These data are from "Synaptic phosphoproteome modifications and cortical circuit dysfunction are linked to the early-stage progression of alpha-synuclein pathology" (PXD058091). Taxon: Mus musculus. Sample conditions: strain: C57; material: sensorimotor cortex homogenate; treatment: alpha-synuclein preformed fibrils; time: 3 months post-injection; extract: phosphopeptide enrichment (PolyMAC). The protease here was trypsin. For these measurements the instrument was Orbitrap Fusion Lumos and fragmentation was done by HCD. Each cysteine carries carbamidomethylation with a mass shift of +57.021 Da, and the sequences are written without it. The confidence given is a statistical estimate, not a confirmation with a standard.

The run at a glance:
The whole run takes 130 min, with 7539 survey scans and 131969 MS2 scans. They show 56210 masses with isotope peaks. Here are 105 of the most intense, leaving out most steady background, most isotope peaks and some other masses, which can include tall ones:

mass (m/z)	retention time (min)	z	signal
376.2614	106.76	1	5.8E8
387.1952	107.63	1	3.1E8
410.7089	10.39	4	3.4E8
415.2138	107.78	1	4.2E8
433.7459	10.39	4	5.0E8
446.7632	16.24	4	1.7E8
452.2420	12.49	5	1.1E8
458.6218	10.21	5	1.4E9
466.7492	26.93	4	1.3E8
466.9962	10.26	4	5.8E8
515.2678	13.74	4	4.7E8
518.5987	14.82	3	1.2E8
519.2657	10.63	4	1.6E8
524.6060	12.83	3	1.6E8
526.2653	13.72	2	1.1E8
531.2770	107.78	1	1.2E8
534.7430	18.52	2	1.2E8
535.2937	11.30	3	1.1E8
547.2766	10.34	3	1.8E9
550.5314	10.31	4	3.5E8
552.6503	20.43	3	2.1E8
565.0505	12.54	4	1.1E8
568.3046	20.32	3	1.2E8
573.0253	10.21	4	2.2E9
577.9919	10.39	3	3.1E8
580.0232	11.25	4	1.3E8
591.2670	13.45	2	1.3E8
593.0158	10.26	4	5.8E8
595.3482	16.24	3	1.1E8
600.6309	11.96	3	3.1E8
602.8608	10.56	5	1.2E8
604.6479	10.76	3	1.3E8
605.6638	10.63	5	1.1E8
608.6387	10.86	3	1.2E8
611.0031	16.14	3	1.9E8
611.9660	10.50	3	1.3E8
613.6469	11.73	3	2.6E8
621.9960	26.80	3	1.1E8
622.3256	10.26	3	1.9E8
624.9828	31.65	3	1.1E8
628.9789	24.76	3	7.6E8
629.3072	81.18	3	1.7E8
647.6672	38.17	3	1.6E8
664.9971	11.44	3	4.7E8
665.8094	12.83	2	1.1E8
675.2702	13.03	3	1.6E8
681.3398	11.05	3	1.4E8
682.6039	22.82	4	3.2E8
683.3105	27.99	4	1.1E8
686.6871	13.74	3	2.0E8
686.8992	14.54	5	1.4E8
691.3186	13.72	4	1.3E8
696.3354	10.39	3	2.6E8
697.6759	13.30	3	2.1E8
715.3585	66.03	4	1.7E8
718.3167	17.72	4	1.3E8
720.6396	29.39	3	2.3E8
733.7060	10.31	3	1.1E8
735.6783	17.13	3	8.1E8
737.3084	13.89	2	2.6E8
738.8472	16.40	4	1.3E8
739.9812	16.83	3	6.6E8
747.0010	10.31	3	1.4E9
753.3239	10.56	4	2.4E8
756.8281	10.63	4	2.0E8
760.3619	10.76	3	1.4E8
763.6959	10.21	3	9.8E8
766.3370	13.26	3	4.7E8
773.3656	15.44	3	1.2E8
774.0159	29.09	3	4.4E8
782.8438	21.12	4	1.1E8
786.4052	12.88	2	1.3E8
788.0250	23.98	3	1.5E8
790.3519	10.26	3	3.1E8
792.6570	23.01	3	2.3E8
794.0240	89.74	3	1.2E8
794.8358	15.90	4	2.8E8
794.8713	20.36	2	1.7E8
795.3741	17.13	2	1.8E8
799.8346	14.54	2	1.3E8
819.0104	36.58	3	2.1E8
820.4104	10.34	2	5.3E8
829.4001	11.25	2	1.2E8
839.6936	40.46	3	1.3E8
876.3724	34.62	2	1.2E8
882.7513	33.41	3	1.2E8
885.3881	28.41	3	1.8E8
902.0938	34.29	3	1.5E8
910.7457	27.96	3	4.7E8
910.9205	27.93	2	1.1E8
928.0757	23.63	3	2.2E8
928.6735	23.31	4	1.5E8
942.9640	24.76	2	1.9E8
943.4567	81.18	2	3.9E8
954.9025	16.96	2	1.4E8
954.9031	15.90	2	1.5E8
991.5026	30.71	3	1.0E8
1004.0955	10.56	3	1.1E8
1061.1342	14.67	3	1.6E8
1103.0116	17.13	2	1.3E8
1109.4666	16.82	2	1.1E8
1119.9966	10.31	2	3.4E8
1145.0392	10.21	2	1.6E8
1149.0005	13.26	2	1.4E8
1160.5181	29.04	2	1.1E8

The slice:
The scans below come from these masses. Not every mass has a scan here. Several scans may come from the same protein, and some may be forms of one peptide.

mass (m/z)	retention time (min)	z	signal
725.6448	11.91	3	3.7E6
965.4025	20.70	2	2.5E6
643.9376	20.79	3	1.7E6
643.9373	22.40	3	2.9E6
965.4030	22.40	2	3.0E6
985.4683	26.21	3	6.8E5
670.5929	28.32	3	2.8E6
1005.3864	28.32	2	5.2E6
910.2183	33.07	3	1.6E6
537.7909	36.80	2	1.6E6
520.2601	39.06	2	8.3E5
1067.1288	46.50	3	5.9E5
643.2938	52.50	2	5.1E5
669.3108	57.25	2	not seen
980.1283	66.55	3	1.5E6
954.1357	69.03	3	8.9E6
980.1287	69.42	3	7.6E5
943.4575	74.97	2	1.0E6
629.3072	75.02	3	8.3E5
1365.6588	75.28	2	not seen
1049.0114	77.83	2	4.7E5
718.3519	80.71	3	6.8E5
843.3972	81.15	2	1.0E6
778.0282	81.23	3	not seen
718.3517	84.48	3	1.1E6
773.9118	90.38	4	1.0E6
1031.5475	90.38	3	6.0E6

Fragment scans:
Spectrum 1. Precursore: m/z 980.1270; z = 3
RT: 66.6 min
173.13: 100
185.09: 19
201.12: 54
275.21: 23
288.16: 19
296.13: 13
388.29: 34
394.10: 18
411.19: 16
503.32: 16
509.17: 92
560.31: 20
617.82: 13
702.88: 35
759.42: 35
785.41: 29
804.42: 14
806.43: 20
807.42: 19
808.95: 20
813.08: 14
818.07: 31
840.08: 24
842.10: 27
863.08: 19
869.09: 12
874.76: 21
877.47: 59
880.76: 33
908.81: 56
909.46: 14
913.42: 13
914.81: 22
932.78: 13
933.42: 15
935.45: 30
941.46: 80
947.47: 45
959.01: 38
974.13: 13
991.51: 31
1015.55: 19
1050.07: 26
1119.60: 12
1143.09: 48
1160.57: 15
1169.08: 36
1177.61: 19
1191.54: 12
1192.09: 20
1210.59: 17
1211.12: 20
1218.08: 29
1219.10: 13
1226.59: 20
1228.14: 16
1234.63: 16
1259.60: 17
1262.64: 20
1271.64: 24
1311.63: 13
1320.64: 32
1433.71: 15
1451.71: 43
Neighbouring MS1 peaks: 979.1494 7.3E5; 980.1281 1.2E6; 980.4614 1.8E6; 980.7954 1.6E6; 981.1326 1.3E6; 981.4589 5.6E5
First choice: SLSTS[Phospho]GES[Phospho]LYHVLGLDKNATSDDIKK [0.80]; SLST[Phospho]SGES[Phospho]LYHVLGLDKNATSDDIKK [0.10]; SLS[Phospho]TSGES[Phospho]LYHVLGLDKNATSDDIKK [0.05]
Annotation, assuming the first:
275.21 → y2
388.29 → y3
503.32 → y4
806.43 → y7
877.47 → y8
991.51 → y9
1119.60 → y10
560.31 → y10^2+
1234.63 → y11
617.82 → y11^2+
702.88 → y13^2+
759.42 → y14^2+
808.95 → y15^2+
959.01 → y17^2+
1015.55 → y18^2+
1192.09 → y21^2+
913.42 → y24^3+
201.12 → b2
288.16 → b3
1050.07 → y19-H3PO4^2+
1143.09 → y21-H3PO4^2+
1226.59 → y22-H3PO4^2+
1320.64 → y24-H3PO4^2+
173.13 → a2
947.47 → prec-H3PO4^3+
974.13 → prec-H2O^3+

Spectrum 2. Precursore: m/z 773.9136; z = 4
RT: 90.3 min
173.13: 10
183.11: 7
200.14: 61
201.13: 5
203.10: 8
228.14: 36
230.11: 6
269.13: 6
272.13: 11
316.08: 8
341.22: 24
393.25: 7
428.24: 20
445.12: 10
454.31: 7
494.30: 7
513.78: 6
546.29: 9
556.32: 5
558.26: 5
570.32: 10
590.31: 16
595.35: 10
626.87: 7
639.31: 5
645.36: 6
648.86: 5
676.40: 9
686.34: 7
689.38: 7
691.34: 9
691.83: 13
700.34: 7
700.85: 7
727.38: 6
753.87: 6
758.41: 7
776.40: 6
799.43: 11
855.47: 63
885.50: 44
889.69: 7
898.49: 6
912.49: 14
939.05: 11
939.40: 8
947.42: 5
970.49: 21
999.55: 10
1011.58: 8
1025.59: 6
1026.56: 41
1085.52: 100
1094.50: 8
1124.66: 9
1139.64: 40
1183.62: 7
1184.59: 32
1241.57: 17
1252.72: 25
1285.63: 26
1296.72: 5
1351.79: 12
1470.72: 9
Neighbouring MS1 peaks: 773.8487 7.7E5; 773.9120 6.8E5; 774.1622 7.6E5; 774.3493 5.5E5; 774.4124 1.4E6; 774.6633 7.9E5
First choice: NIILEEGKEILVGDVGQTVDDPYTTFVK [0.99]
Annotation:
393.25 → y3
494.30 → y4
595.35 → y5
758.41 → y6
855.47 → y7
428.24 → y7^2+
970.49 → y8
1085.52 → y9
1184.59 → y10
1285.63 → y11
1470.72 → y13
228.14 → b2
341.22 → b3
454.31 → b4
1026.56 → b9
513.78 → b9^2+
1139.64 → b10
570.32 → b10^2+
1252.72 → b11
626.87 → b11^2+
1351.79 → b12
676.40 → b12^2+
776.40 → y14-H2O^2+
200.14 → a2
173.13 → int(TV-CO)
183.11 → int(TV-H2O)
201.13 → int(TV)
203.10 → int(TT)
230.11 → int(QT)
272.13 → int(VGD)

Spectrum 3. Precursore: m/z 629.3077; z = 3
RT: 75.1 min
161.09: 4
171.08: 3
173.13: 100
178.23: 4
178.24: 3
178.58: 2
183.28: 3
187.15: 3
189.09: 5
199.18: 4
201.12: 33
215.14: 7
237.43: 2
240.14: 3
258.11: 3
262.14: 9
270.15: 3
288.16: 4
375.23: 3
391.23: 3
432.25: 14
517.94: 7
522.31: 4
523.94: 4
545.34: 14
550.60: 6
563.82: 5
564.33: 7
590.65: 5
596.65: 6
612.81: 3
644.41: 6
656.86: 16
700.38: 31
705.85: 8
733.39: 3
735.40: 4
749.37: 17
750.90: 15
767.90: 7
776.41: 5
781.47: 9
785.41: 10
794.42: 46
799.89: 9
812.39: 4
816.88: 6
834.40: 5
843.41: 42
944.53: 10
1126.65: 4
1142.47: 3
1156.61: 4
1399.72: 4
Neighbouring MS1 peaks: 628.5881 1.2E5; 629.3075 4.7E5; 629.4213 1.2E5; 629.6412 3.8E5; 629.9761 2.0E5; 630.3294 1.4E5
First choice: SLSTSGES[Phospho]LYHVLGLDK [0.99]
Annotation:
262.14 → y2
375.23 → y3
432.25 → y4
545.34 → y5
644.41 → y6
781.47 → y7
391.23 → y7^2+
944.53 → y8
612.81 → y10^2+
705.85 → y12^2+
749.37 → y13^2+
799.89 → y14^2+
843.41 → y15^2+
201.12 → b2
288.16 → b3
1126.65 → y10-H3PO4
563.82 → y10-H3PO4^2+
656.86 → y12-H3PO4^2+
1399.72 → y13-H3PO4
700.38 → y13-H3PO4^2+
750.90 → y14-H3PO4^2+
794.42 → y15-H3PO4^2+
834.40 → y15-H2O^2+
270.15 → b3-H2O
173.13 → a2
596.65 → prec-H3PO4^3+
161.09 → int(ST-CO)
171.08 → int(ST-H2O)
189.09 → int(ST)
564.33 → y10-H3PO4^2+ isotope

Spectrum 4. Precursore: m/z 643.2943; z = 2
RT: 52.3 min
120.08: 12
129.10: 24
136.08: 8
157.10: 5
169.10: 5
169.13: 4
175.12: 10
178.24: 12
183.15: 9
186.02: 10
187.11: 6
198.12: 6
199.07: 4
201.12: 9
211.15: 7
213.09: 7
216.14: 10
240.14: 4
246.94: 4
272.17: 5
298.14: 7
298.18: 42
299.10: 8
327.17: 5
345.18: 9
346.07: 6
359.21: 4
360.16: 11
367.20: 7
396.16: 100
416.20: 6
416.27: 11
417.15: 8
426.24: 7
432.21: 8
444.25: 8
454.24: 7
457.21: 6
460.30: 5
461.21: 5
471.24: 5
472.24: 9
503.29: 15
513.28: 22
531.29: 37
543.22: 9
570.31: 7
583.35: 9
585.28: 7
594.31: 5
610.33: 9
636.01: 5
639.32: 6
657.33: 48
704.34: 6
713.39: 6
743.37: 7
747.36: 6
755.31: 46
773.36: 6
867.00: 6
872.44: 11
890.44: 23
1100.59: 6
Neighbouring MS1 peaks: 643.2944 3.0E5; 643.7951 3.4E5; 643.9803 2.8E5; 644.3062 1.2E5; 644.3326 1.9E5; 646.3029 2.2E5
First choice: SKESVPDFPLS[Phospho] [0.99]
Annotation:
186.02 → y1
299.10 → y2
396.16 → y3
543.22 → y4
755.31 → y6
216.14 → b2
345.18 → b3
432.21 → b4
531.29 → b5
743.37 → b7
890.44 → b8
1100.59 → b10
201.12 → y2-H3PO4
298.18 → y3-H3PO4
657.33 → y6-H3PO4
198.12 → b2-H2O
327.17 → b3-H2O
513.28 → b5-H2O
610.33 → b6-H2O
872.44 → b8-H2O
503.29 → a5
594.31 → prec-H3PO4^2+
169.10 → int(SV-H2O)
183.15 → int(PL-CO)
187.11 → int(SV)
211.15 → int(PL)
213.09 → int(PD)
360.16 → int(PDF)
444.25 → int(KESV)
457.21 → int(PDFP)
120.08 → imm F

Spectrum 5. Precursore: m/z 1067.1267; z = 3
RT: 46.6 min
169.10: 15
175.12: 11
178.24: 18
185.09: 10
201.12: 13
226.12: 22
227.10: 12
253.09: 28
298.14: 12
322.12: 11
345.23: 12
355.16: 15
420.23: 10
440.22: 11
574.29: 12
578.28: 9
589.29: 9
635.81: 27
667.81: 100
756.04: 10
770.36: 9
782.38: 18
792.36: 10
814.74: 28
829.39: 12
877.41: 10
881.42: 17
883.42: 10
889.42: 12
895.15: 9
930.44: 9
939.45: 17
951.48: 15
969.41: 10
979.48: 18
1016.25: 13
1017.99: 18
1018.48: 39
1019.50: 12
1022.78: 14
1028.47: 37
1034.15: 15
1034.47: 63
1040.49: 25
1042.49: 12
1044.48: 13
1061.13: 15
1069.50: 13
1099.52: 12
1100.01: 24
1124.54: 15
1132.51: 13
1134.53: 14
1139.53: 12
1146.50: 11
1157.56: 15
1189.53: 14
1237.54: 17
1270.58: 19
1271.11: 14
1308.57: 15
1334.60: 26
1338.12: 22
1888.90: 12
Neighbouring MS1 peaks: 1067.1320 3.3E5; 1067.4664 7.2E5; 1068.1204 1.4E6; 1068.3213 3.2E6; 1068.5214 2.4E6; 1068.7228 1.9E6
First choice: DHSS[Phospho]PFYSPSHN[Deamidated]GLLADHHESLDNDVAR via the M+1 peak [0.85]
Annotation:
175.12 → y1
345.23 → y3
574.29 → y5
889.42 → y8
1018.48 → y9
578.28 → y10^2+
881.42 → y16^2+
1099.52 → y20^2+
253.09 → b2
930.44 → y17-NH3^2+
1042.49 → y19-NH3^2+
1134.53 → y21-NH3^2+
1338.12 → y24-NH3^2+
322.12 → b3-H2O
1034.15 → prec-H3PO4^3+
1061.13 → prec-NH3^3+

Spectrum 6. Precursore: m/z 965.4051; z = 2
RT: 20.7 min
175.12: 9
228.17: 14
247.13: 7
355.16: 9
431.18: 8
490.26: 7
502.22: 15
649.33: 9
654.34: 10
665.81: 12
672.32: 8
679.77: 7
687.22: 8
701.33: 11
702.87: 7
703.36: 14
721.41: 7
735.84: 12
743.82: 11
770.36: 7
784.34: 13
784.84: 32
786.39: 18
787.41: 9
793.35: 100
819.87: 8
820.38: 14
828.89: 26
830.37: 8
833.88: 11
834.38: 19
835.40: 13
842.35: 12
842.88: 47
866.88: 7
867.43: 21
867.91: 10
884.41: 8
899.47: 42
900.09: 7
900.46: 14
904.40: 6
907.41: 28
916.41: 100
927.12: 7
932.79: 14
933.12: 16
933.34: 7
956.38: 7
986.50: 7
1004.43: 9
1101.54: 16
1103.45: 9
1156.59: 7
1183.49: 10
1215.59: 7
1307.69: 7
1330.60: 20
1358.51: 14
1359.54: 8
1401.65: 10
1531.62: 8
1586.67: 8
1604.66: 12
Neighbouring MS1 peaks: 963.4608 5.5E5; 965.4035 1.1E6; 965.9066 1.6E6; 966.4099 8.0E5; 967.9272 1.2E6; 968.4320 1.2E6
First choice: VKGSNYHLSDNDAS[Phospho]DVE [0.99]
Annotation:
247.13 → y2
228.17 → b2
649.33 → b6
786.39 → b7
899.47 → b8
986.50 → b9
1101.54 → b10
1215.59 → b11
1330.60 → b12
665.81 → b12^2+
1401.65 → b13
701.33 → b13^2+
842.35 → b15^2+
431.18 → y4-H3PO4
502.22 → y5-H3PO4
933.34 → y9-H3PO4
1183.49 → y11-H3PO4
1604.66 → y15-H3PO4
866.88 → y16-H3PO4^2+
735.84 → b14-H3PO4^2+
793.35 → b15-H3PO4^2+
842.88 → b16-H3PO4^2+
916.41 → prec-H3PO4^2+
956.38 → prec-H2O^2+

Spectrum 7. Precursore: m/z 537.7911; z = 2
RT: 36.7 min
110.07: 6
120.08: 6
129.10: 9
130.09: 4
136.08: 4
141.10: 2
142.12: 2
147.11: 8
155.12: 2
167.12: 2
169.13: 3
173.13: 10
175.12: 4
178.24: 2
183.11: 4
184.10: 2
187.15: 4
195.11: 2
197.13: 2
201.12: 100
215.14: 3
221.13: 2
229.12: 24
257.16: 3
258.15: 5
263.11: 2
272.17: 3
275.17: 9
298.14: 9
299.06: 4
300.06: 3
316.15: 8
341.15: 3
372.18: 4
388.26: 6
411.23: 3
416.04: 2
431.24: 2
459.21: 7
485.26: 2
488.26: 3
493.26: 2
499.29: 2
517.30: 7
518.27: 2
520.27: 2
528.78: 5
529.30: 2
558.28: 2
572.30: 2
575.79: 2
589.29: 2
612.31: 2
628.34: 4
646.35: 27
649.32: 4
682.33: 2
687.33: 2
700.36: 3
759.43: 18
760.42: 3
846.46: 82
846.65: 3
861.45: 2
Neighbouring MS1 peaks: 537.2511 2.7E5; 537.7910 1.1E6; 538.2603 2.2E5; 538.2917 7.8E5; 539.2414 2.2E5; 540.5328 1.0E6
First choice: DLSLEEIQK [0.99]
Annotation:
147.11 → y1
275.17 → y2
388.26 → y3
517.30 → y4
646.35 → y5
759.43 → y6
846.46 → y7
229.12 → b2
316.15 → b3
558.28 → b5
687.33 → b6
129.10 → y1-H2O
130.09 → y1-NH3
257.16 → y2-H2O
258.15 → y2-NH3
499.29 → y4-H2O
628.34 → y5-H2O
298.14 → b3-H2O
411.23 → b4-H2O
201.12 → a2
528.78 → prec-H2O^2+
372.18 → int(LEE)
459.21 → int(SLEE)
485.26 → int(LEEI)

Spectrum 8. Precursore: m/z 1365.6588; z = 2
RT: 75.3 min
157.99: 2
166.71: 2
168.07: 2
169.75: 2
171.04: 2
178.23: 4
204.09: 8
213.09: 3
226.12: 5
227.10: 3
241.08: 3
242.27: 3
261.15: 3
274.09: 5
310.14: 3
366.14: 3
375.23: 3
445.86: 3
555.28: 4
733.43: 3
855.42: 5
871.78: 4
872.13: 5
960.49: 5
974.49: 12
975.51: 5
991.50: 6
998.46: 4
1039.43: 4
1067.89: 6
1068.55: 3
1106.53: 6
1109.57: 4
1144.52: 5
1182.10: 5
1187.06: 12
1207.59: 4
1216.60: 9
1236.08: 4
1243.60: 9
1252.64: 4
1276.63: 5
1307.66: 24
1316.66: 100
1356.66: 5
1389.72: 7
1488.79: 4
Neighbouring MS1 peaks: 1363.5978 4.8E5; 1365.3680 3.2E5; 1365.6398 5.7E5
First choice: SLS[Phospho]TSGESLYHVLGLDKNATSDDIK [0.45]; S[Phospho]LSTSGESLYHVLGLDKNATSDDIK [0.15]; SLSTSGES[Phospho]LYHVLGLDKNATSDDIK [0.10]; SLSTS[Phospho]GESLYHVLGLDKNATSDDIK [0.10]
Annotation, assuming the first:
375.23 → y3
991.50 → y9
1106.53 → y10
1276.63 → y12
1389.72 → y13
1488.79 → y14
1182.10 → y22^2+
974.49 → y9-NH3
1216.60 → y23-H3PO4^2+
1144.52 → b11-H3PO4
1243.60 → b12-H3PO4
1187.06 → b23-H3PO4^2+
1316.66 → prec-H3PO4^2+

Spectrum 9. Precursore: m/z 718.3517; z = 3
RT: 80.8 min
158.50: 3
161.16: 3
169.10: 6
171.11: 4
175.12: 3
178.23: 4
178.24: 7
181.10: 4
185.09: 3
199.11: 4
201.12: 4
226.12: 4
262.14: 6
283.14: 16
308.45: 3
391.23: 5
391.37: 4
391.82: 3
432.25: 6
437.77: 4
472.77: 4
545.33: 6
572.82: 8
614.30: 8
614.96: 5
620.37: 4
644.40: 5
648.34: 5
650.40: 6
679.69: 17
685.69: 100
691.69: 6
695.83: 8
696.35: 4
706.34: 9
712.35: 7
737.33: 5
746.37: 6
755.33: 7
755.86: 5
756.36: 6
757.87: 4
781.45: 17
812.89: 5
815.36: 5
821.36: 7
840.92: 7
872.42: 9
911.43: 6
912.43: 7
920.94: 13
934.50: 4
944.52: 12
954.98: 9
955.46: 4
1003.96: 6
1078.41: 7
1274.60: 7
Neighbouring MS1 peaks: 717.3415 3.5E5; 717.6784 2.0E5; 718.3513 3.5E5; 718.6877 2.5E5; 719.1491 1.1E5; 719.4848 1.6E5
First choice: [Gln->pyro-Glu]-QRSLS[Phospho]TSGESLYHVLGLDK [0.35]; [Gln->pyro-Glu]-QRSLSTS[Phospho]GESLYHVLGLDK [0.25]; [Gln->pyro-Glu]-QRS[Phospho]LSTSGESLYHVLGLDK [0.20]; [Gln->pyro-Glu]-QRSLST[Phospho]SGESLYHVLGLDK [0.10]
Annotation, assuming the first:
262.14 → y2
432.25 → y4
545.33 → y5
644.40 → y6
781.45 → y7
391.23 → y7^2+
944.52 → y8
472.77 → y8^2+
572.82 → y10^2+
755.33 → b13^2+
1003.96 → b18^2+
226.12 → b4-NH3^2+
911.43 → b9-H3PO4
1078.41 → b10-H2O
1274.60 → b12-H3PO4
706.34 → b13-H3PO4^2+
755.86 → b14-H3PO4^2+
840.92 → b16-H3PO4^2+
954.98 → b18-H3PO4^2+
685.69 → prec-H3PO4^3+
712.35 → prec-H2O^3+
171.11 → int(LG)
201.12 → int(SL)
912.43 → b9-H3PO4 isotope

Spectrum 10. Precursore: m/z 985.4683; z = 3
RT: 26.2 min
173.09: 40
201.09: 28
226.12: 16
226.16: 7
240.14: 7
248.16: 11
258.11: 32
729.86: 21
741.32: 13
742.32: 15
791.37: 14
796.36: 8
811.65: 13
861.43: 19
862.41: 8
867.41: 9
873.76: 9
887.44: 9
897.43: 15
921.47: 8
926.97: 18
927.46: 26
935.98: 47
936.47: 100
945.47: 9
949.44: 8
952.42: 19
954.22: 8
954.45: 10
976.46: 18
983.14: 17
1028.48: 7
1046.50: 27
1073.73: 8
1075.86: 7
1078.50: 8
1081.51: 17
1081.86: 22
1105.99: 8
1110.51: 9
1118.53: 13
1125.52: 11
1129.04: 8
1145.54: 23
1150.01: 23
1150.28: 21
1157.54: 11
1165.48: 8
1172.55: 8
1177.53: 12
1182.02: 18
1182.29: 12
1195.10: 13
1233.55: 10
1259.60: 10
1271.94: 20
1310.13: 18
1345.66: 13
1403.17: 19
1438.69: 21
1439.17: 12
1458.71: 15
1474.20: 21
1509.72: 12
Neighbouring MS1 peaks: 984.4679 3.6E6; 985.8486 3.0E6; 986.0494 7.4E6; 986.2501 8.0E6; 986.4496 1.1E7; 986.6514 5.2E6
First choice: no confident match

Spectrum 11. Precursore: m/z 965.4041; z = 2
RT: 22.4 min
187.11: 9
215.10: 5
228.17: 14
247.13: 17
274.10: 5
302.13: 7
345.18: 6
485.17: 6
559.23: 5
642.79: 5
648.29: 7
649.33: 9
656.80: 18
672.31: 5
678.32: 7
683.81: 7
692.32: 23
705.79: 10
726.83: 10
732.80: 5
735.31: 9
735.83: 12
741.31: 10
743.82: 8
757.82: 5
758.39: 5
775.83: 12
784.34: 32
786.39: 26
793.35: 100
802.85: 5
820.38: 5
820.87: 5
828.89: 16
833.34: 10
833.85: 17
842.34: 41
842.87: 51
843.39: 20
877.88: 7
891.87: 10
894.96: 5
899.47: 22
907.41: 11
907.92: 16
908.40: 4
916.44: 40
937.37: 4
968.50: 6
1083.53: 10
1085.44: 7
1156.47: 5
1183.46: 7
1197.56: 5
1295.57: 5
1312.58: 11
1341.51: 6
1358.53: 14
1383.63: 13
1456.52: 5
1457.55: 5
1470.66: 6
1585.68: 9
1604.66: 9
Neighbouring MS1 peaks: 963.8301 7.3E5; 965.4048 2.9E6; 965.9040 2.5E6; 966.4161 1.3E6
Same precursor as scan 6, but 2 min later. A modification may sit on another residue here, which would move the fragments between the two sites. The peaks in common include scan 6's b2, b6, b7, b8, b15^2+ and y2.
First choice: VKGSNYHLS[Phospho]DNDASDVE [0.99]
Annotation:
247.13 → y2
228.17 → b2
649.33 → b6
786.39 → b7
899.47 → b8
705.79 → b12^2+
741.31 → b13^2+
842.34 → b15^2+
891.87 → b16^2+
1604.66 → y15-H3PO4
968.50 → b9-H3PO4
1083.53 → b10-H3PO4
1197.56 → b11-H3PO4
656.80 → b12-H3PO4^2+
1383.63 → b13-H3PO4
692.32 → b13-H3PO4^2+
732.80 → b13-NH3^2+
1470.66 → b14-H3PO4
735.83 → b14-H3PO4^2+
1585.68 → b15-H3PO4
793.35 → b15-H3PO4^2+
833.34 → b15-H2O^2+
758.39 → a7
187.11 → int(DV-CO)
215.10 → int(DV)
274.10 → int(DAS)
302.13 → int(SDV)

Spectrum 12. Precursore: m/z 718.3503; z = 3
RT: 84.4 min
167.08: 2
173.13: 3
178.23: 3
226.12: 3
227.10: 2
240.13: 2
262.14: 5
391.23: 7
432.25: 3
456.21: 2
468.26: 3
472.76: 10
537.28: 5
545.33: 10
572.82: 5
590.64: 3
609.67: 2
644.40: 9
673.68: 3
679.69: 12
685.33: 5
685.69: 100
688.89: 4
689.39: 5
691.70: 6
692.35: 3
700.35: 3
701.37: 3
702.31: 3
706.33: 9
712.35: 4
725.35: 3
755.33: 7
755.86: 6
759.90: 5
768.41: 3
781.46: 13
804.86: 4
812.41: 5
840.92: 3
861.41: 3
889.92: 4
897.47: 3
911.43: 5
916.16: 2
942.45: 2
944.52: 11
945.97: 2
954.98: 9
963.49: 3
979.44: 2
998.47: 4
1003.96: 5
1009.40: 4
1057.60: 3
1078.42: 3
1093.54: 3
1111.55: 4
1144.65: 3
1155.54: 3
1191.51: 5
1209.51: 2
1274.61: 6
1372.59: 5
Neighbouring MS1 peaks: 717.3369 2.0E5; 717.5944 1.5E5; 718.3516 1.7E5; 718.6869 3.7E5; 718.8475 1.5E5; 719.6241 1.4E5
Relative to scan 3, this peptide measures about 267.13 Da heavier. The peaks in common include that scan's y2, y4, y5, y6, y7, y7^2+ and y8. Moved by the same mass: scan 3's b2 to 468.26 (b4 here).
First choice: [Gln->pyro-Glu]-QRSLS[Phospho]TSGESLYHVLGLDK [0.90]
Annotation:
262.14 → y2
432.25 → y4
545.33 → y5
644.40 → y6
781.46 → y7
391.23 → y7^2+
944.52 → y8
472.76 → y8^2+
1057.60 → y9
1144.65 → y10
572.82 → y10^2+
759.90 → y14^2+
468.26 → b4
1009.40 → b9
1209.51 → b11
1372.59 → b12
755.33 → b13^2+
804.86 → b14^2+
861.41 → b15^2+
889.92 → b16^2+
1003.96 → b18^2+
226.12 → b4-NH3^2+
537.28 → b5-H3PO4
725.35 → b7-H3PO4
911.43 → b9-H3PO4
456.21 → b9-H3PO4^2+
998.47 → b10-H3PO4
1078.42 → b10-H2O
1111.55 → b11-H3PO4
1191.51 → b11-H2O
1274.61 → b12-H3PO4
706.33 → b13-H3PO4^2+
755.86 → b14-H3PO4^2+
812.41 → b15-H3PO4^2+
840.92 → b16-H3PO4^2+
897.47 → b17-H3PO4^2+
954.98 → b18-H3PO4^2+
685.69 → prec-H3PO4^3+
712.35 → prec-H2O^3+

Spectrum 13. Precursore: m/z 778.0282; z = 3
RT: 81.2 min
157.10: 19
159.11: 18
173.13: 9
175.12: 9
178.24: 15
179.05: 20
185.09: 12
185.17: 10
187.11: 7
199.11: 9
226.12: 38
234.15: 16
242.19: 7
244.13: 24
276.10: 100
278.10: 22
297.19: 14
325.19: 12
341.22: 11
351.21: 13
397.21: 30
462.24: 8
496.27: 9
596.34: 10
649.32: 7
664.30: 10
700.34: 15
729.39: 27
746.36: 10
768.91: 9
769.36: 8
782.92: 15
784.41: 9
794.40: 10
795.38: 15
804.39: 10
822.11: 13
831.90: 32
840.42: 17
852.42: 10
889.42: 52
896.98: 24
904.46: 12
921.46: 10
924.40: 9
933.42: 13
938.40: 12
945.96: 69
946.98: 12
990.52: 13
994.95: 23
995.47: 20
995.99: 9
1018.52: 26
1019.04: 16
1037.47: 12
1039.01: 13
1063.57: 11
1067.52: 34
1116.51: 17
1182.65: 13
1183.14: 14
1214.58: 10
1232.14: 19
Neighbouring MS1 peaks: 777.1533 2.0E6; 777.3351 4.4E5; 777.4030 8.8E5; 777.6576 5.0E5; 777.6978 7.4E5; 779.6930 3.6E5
First choice: none found

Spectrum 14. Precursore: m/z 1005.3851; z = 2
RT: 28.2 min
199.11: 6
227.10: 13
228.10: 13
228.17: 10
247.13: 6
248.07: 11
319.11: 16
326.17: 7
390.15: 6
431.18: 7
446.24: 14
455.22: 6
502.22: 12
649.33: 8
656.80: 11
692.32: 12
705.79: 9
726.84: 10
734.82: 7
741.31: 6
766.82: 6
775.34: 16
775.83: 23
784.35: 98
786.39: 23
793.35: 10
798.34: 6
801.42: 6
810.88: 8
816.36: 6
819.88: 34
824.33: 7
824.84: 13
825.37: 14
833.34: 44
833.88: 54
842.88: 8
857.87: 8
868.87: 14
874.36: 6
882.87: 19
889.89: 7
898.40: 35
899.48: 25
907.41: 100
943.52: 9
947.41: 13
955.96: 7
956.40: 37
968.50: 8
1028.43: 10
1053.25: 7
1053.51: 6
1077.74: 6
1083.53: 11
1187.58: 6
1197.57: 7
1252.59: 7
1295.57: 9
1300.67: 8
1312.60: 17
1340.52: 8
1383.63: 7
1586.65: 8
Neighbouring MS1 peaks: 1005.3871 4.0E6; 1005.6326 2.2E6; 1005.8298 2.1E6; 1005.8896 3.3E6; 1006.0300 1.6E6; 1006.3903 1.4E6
Compared with scan 6, this peptide measures about 79.96 Da heavier. Recurring here: scan 6's b2, b6, b7, b8 and y2. Shifted by that mass, divided by the ion's charge: scan 6's b12^2+ to 705.79, b13^2+ to 741.31.
First choice: VKGSNYHLS[Phospho]DNDAS[Phospho]DVE [0.99]
Annotation:
247.13 → y2
228.17 → b2
649.33 → b6
786.39 → b7
899.48 → b8
705.79 → b12^2+
741.31 → b13^2+
431.18 → y4-H3PO4
502.22 → y5-H3PO4
968.50 → b9-H3PO4
1083.53 → b10-H3PO4
1197.57 → b11-H3PO4
1312.60 → b12-H3PO4
656.80 → b12-H3PO4^2+
1383.63 → b13-H3PO4
692.32 → b13-H3PO4^2+
833.34 → b15-H3PO4^2+
882.87 → b16-H3PO4^2+
956.40 → prec-H3PO4^2+

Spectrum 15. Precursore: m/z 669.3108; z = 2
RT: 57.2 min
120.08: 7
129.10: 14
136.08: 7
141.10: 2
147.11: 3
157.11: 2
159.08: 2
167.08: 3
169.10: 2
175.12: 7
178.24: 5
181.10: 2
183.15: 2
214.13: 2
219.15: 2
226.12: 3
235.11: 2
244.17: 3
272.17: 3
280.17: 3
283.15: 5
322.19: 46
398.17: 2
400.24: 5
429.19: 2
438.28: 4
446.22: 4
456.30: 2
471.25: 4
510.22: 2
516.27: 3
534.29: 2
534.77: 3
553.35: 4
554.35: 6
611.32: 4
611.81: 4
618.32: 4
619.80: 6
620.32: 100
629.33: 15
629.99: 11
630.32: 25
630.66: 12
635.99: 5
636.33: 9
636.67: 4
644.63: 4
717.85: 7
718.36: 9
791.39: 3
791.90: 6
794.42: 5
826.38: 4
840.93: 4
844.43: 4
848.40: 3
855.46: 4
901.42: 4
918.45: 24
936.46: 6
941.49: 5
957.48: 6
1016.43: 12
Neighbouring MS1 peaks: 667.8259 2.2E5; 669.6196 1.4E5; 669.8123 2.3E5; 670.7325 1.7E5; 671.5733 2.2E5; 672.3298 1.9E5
First choice: RGS[Phospho]YPFIDFR [0.70]
Annotation:
175.12 → y1
322.19 → y2
794.42 → y6
957.48 → y7
214.13 → b2
1016.43 → b8
157.11 → y1-H2O
283.15 → b3-H3PO4
446.22 → b4-H3PO4
918.45 → b8-H3PO4
620.32 → prec-H3PO4^2+
120.08 → imm F
136.08 → imm Y

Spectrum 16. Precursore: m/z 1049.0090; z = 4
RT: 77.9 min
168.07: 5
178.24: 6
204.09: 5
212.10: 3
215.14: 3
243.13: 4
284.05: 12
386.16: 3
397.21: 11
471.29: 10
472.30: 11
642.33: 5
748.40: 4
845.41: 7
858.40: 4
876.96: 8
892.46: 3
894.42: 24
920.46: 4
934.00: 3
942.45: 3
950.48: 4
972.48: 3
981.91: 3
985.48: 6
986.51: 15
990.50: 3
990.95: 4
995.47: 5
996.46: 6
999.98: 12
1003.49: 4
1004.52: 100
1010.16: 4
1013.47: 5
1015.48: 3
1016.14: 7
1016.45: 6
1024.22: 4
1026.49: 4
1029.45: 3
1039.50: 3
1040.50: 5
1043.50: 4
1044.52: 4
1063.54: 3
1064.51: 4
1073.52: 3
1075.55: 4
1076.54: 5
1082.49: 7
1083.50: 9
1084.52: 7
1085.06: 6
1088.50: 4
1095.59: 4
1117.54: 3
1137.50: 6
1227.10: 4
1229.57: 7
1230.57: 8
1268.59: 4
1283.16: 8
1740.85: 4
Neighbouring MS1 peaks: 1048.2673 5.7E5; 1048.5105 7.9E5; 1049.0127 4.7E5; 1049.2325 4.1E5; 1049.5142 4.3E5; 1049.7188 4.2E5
First choice: unknown

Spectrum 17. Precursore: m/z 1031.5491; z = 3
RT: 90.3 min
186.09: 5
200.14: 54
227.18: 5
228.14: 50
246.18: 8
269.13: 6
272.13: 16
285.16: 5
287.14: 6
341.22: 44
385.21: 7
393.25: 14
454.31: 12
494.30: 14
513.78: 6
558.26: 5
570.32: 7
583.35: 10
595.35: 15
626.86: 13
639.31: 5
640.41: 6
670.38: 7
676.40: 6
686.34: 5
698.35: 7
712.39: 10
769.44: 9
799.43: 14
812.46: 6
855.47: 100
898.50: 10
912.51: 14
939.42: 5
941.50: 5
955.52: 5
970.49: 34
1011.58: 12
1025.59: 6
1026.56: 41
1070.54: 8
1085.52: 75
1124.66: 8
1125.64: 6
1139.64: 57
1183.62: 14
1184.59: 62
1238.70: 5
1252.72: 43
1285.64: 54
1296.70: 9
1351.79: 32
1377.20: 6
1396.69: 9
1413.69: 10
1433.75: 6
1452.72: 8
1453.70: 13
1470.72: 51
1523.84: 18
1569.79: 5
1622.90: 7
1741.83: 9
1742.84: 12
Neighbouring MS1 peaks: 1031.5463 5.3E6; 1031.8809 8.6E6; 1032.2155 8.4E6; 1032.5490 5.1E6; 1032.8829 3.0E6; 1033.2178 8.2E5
The same neutral mass as scan 2, in a different charge state and at about the same time. The peaks in common include that scan's y4, y5, y7, y8, y9, y10, y11 and y13.
First choice: NIILEEGKEILVGDVGQTVDDPYTTFVK [0.99]
Annotation:
246.18 → y2
393.25 → y3
494.30 → y4
595.35 → y5
855.47 → y7
970.49 → y8
1085.52 → y9
1184.59 → y10
1285.64 → y11
1413.69 → y12
1470.72 → y13
1569.79 → y14
1741.83 → y16
228.14 → b2
341.22 → b3
454.31 → b4
583.35 → b5
712.39 → b6
1026.56 → b9
513.78 → b9^2+
1139.64 → b10
570.32 → b10^2+
1252.72 → b11
626.86 → b11^2+
1351.79 → b12
676.40 → b12^2+
1523.84 → b14
1622.90 → b15
698.35 → y12-H2O^2+
1452.72 → y13-H2O
1453.70 → y13-NH3
200.14 → a2
186.09 → int(GQ)
227.18 → int(II)
269.13 → int(GQT-H2O)
272.13 → int(VGD)
285.16 → int(VGQ)
287.14 → int(GQT)
385.21 → int(LVGD)
1742.84 → y16 isotope

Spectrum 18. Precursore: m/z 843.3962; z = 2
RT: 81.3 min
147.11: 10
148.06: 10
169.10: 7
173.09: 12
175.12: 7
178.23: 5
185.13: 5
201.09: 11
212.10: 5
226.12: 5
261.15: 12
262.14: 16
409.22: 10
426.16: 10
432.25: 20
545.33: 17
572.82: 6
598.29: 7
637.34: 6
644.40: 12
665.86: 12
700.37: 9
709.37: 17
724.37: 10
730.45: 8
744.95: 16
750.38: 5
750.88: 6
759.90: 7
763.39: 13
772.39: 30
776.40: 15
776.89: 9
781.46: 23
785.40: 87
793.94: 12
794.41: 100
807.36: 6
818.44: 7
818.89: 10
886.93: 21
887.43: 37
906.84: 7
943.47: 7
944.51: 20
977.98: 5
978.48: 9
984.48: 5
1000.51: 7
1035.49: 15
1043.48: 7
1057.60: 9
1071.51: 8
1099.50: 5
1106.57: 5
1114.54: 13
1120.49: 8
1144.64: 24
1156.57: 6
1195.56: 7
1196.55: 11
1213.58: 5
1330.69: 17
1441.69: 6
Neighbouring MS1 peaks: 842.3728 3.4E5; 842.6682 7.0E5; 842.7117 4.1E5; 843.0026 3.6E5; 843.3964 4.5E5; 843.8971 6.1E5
Relative to scan 3, this peptide measures about 200.12 Da lighter. The peaks in common include that scan's y2, y4, y5, y6, y7 and y8.
First choice: S[Phospho]TSGESLYHVLGLDK [0.85]; ST[Phospho]SGESLYHVLGLDK [0.10]; STS[Phospho]GESLYHVLGLDK [0.05]
Annotation, assuming the first:
147.11 → y1
262.14 → y2
432.25 → y4
545.33 → y5
644.40 → y6
781.46 → y7
944.51 → y8
1057.60 → y9
1144.64 → y10
572.82 → y10^2+
637.34 → y11^2+
1330.69 → y12
665.86 → y12^2+
709.37 → y13^2+
759.90 → y14^2+
700.37 → y13-H2O^2+
750.88 → y14-H2O^2+
807.36 → b8-H3PO4
1043.48 → b10-H3PO4
1156.57 → b11-H3PO4
1213.58 → b12-H3PO4
1441.69 → b14-H3PO4
794.41 → prec-H3PO4^2+

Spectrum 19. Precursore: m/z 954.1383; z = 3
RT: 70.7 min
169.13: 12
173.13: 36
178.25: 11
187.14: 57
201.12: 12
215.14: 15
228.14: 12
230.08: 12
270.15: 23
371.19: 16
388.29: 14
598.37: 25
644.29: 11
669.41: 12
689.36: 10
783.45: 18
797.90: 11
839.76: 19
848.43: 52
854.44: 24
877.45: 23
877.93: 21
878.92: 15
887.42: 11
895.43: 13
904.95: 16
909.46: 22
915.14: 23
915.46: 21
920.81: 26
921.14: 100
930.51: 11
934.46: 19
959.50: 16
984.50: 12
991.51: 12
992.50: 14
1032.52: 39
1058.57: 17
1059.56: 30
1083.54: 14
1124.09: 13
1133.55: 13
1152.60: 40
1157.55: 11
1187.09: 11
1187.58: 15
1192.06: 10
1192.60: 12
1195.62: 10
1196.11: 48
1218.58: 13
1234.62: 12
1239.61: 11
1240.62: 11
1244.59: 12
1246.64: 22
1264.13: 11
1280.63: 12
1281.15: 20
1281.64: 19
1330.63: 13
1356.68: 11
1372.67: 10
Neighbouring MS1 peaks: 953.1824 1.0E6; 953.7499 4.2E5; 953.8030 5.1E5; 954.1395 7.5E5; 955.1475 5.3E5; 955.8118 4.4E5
First choice: SLS[Phospho]TSGESLYHVLGLDKNATSDDIKK via the M+2 peak [0.55]; SLST[Phospho]SGESLYHVLGLDKNATSDDIKK via the M+2 peak [0.15]; S[Phospho]LSTSGESLYHVLGLDKNATSDDIKK via the M+2 peak [0.05]; SLSTSGES[Phospho]LYHVLGLDKNATSDDIKK via the M+2 peak [0.05]
Annotation, assuming the first:
388.29 → y3
991.51 → y9
1234.62 → y11
1195.62 → y22^2+
201.12 → b2
934.46 → b17^2+
1187.09 → y22-NH3^2+
1280.63 → y24-H3PO4^2+
270.15 → b3-H3PO4
371.19 → b4-H3PO4
644.29 → b7-H3PO4
1356.68 → b13-H3PO4
173.13 → a2
920.81 → prec-H3PO4^3+
921.14 → prec-H3PO4^3+ isotope
1196.11 → y22^2+ isotope

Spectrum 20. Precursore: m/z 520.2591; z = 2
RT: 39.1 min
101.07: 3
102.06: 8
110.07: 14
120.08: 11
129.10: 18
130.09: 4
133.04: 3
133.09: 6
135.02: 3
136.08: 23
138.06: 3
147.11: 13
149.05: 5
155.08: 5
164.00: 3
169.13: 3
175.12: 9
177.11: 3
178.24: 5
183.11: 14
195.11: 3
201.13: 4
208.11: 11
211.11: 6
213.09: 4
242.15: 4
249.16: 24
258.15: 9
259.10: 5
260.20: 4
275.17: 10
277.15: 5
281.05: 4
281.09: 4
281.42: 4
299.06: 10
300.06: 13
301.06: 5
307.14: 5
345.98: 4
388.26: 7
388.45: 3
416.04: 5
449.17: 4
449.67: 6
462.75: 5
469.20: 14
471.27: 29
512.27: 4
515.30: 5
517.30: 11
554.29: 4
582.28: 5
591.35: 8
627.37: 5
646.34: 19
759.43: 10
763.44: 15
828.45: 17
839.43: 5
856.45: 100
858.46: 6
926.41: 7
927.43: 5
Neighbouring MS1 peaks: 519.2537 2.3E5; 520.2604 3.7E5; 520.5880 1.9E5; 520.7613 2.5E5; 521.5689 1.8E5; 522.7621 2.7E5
Compared with scan 7, the neutral mass is about 35.06 Da lighter. Recurring here: scan 7's y1, y2, y3, y4, y5 and y6. Shifted by that mass: scan 7's b3 to 281.09 (b2 here).
First choice: LS[Phospho]LEEIQK [0.99]
Annotation:
147.11 → y1
275.17 → y2
388.26 → y3
517.30 → y4
646.34 → y5
759.43 → y6
281.09 → b2
129.10 → y1-H2O
130.09 → y1-NH3
258.15 → y2-NH3
828.45 → y7-H3PO4
183.11 → b2-H3PO4
554.29 → b5-H3PO4
471.27 → prec-H3PO4^2+
101.07 → imm Q
102.06 → imm E

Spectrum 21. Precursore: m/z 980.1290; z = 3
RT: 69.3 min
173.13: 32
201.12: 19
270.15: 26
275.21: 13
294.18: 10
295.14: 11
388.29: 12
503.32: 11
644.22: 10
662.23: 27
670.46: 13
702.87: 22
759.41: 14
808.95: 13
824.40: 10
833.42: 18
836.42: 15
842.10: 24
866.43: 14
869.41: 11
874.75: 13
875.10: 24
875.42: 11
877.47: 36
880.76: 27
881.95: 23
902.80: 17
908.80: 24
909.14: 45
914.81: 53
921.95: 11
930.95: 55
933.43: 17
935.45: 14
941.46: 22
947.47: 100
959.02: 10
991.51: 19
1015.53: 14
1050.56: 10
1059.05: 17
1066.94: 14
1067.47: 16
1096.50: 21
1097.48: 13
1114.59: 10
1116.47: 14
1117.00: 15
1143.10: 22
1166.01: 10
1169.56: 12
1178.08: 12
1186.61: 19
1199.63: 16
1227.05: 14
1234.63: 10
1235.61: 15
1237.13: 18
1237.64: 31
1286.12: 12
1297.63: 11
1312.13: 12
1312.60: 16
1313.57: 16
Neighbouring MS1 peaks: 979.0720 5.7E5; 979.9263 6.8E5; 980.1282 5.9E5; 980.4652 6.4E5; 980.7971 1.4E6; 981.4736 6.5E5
First choice: SLS[Phospho]TSGES[Phospho]LYHVLGLDKNATSDDIKK [0.75]; S[Phospho]LSTSGES[Phospho]LYHVLGLDKNATSDDIKK [0.15]
Annotation, assuming the first:
275.21 → y2
388.29 → y3
503.32 → y4
877.47 → y8
991.51 → y9
1234.63 → y11
702.87 → y13^2+
759.41 → y14^2+
808.95 → y15^2+
959.02 → y17^2+
1235.61 → y22^2+
1286.12 → y23^2+
201.12 → b2
1114.59 → y20-H3PO4^2+
1143.10 → y21-H3PO4^2+
1186.61 → y22-H3PO4^2+
1237.13 → y23-H3PO4^2+
270.15 → b3-H3PO4
1169.56 → b22-H3PO4^2+
1227.05 → b23-H3PO4^2+
173.13 → a2
947.47 → prec-H3PO4^3+
1237.64 → y23-H3PO4^2+ isotope

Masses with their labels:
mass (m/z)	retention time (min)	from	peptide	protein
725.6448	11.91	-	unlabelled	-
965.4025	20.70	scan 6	VKGSNYHLSDNDAS[Phospho]DVE	Slc2a13
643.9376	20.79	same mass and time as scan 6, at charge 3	VKGSNYHLSDNDAS[Phospho]DVE	Slc2a13
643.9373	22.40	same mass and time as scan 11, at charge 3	VKGSNYHLS[Phospho]DNDASDVE	Slc2a13
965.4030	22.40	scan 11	VKGSNYHLS[Phospho]DNDASDVE	Slc2a13
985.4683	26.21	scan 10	unlabelled	-
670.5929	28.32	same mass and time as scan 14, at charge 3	VKGSNYHLS[Phospho]DNDAS[Phospho]DVE	Slc2a13
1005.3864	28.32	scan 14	VKGSNYHLS[Phospho]DNDAS[Phospho]DVE	Slc2a13
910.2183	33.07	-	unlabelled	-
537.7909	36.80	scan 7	DLSLEEIQK	Stmn1 (or a close relative)
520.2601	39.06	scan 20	LS[Phospho]LEEIQK	Stmn1 (or a close relative)
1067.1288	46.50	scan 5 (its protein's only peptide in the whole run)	DHSS[Phospho]PFYSPSHN[Deamidated]GLLADHHESLDNDVAR via the M+1 peak	Pakap (rests on one peptide)
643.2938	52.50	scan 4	SKESVPDFPLS[Phospho]	Stmn1
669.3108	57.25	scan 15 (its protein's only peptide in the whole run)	RGS[Phospho]YPFIDFR (uncertain)	Pde7b, if the peptide is right (rests on one peptide)
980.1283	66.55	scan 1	SLSTS[Phospho]GES[Phospho]LYHVLGLDKNATSDDIKK (site uncertain)	Dnajc5
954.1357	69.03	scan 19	SLS[Phospho]TSGESLYHVLGLDKNATSDDIKK via the M+2 peak (site uncertain)	Dnajc5
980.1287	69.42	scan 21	SLS[Phospho]TSGES[Phospho]LYHVLGLDKNATSDDIKK (site uncertain)	Dnajc5
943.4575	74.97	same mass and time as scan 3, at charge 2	SLSTSGES[Phospho]LYHVLGLDK	Dnajc5
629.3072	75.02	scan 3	SLSTSGES[Phospho]LYHVLGLDK	Dnajc5
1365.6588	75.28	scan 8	SLS[Phospho]TSGESLYHVLGLDKNATSDDIK (only a guess)	Dnajc5, if the peptide is right
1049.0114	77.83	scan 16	unlabelled	-
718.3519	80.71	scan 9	[Gln->pyro-Glu]-QRSLS[Phospho]TSGESLYHVLGLDK (site uncertain)	Dnajc5
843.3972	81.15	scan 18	S[Phospho]TSGESLYHVLGLDK (site uncertain)	Dnajc5
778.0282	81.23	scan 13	unlabelled	-
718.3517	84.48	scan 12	[Gln->pyro-Glu]-QRSLS[Phospho]TSGESLYHVLGLDK	Dnajc5
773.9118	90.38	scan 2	NIILEEGKEILVGDVGQTVDDPYTTFVK	Cfl1
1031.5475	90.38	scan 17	NIILEEGKEILVGDVGQTVDDPYTTFVK	Cfl1

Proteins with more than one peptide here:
- Scans 1, 3, 9, 12, 18, 19 and 21: 4 peptides of DnaJ homolog subfamily C member 5 (Dnajc5, P60904). These scans cover residues 6-33 of its 198 residues. Scan 8 may belong here too.
- Scans 4, 7 and 20: 3 peptides of Stathmin (Stmn1, P54227). These scans cover residues 28-38 and 44-52 of its 149 residues. 2 of the peptides could also come from a close relative.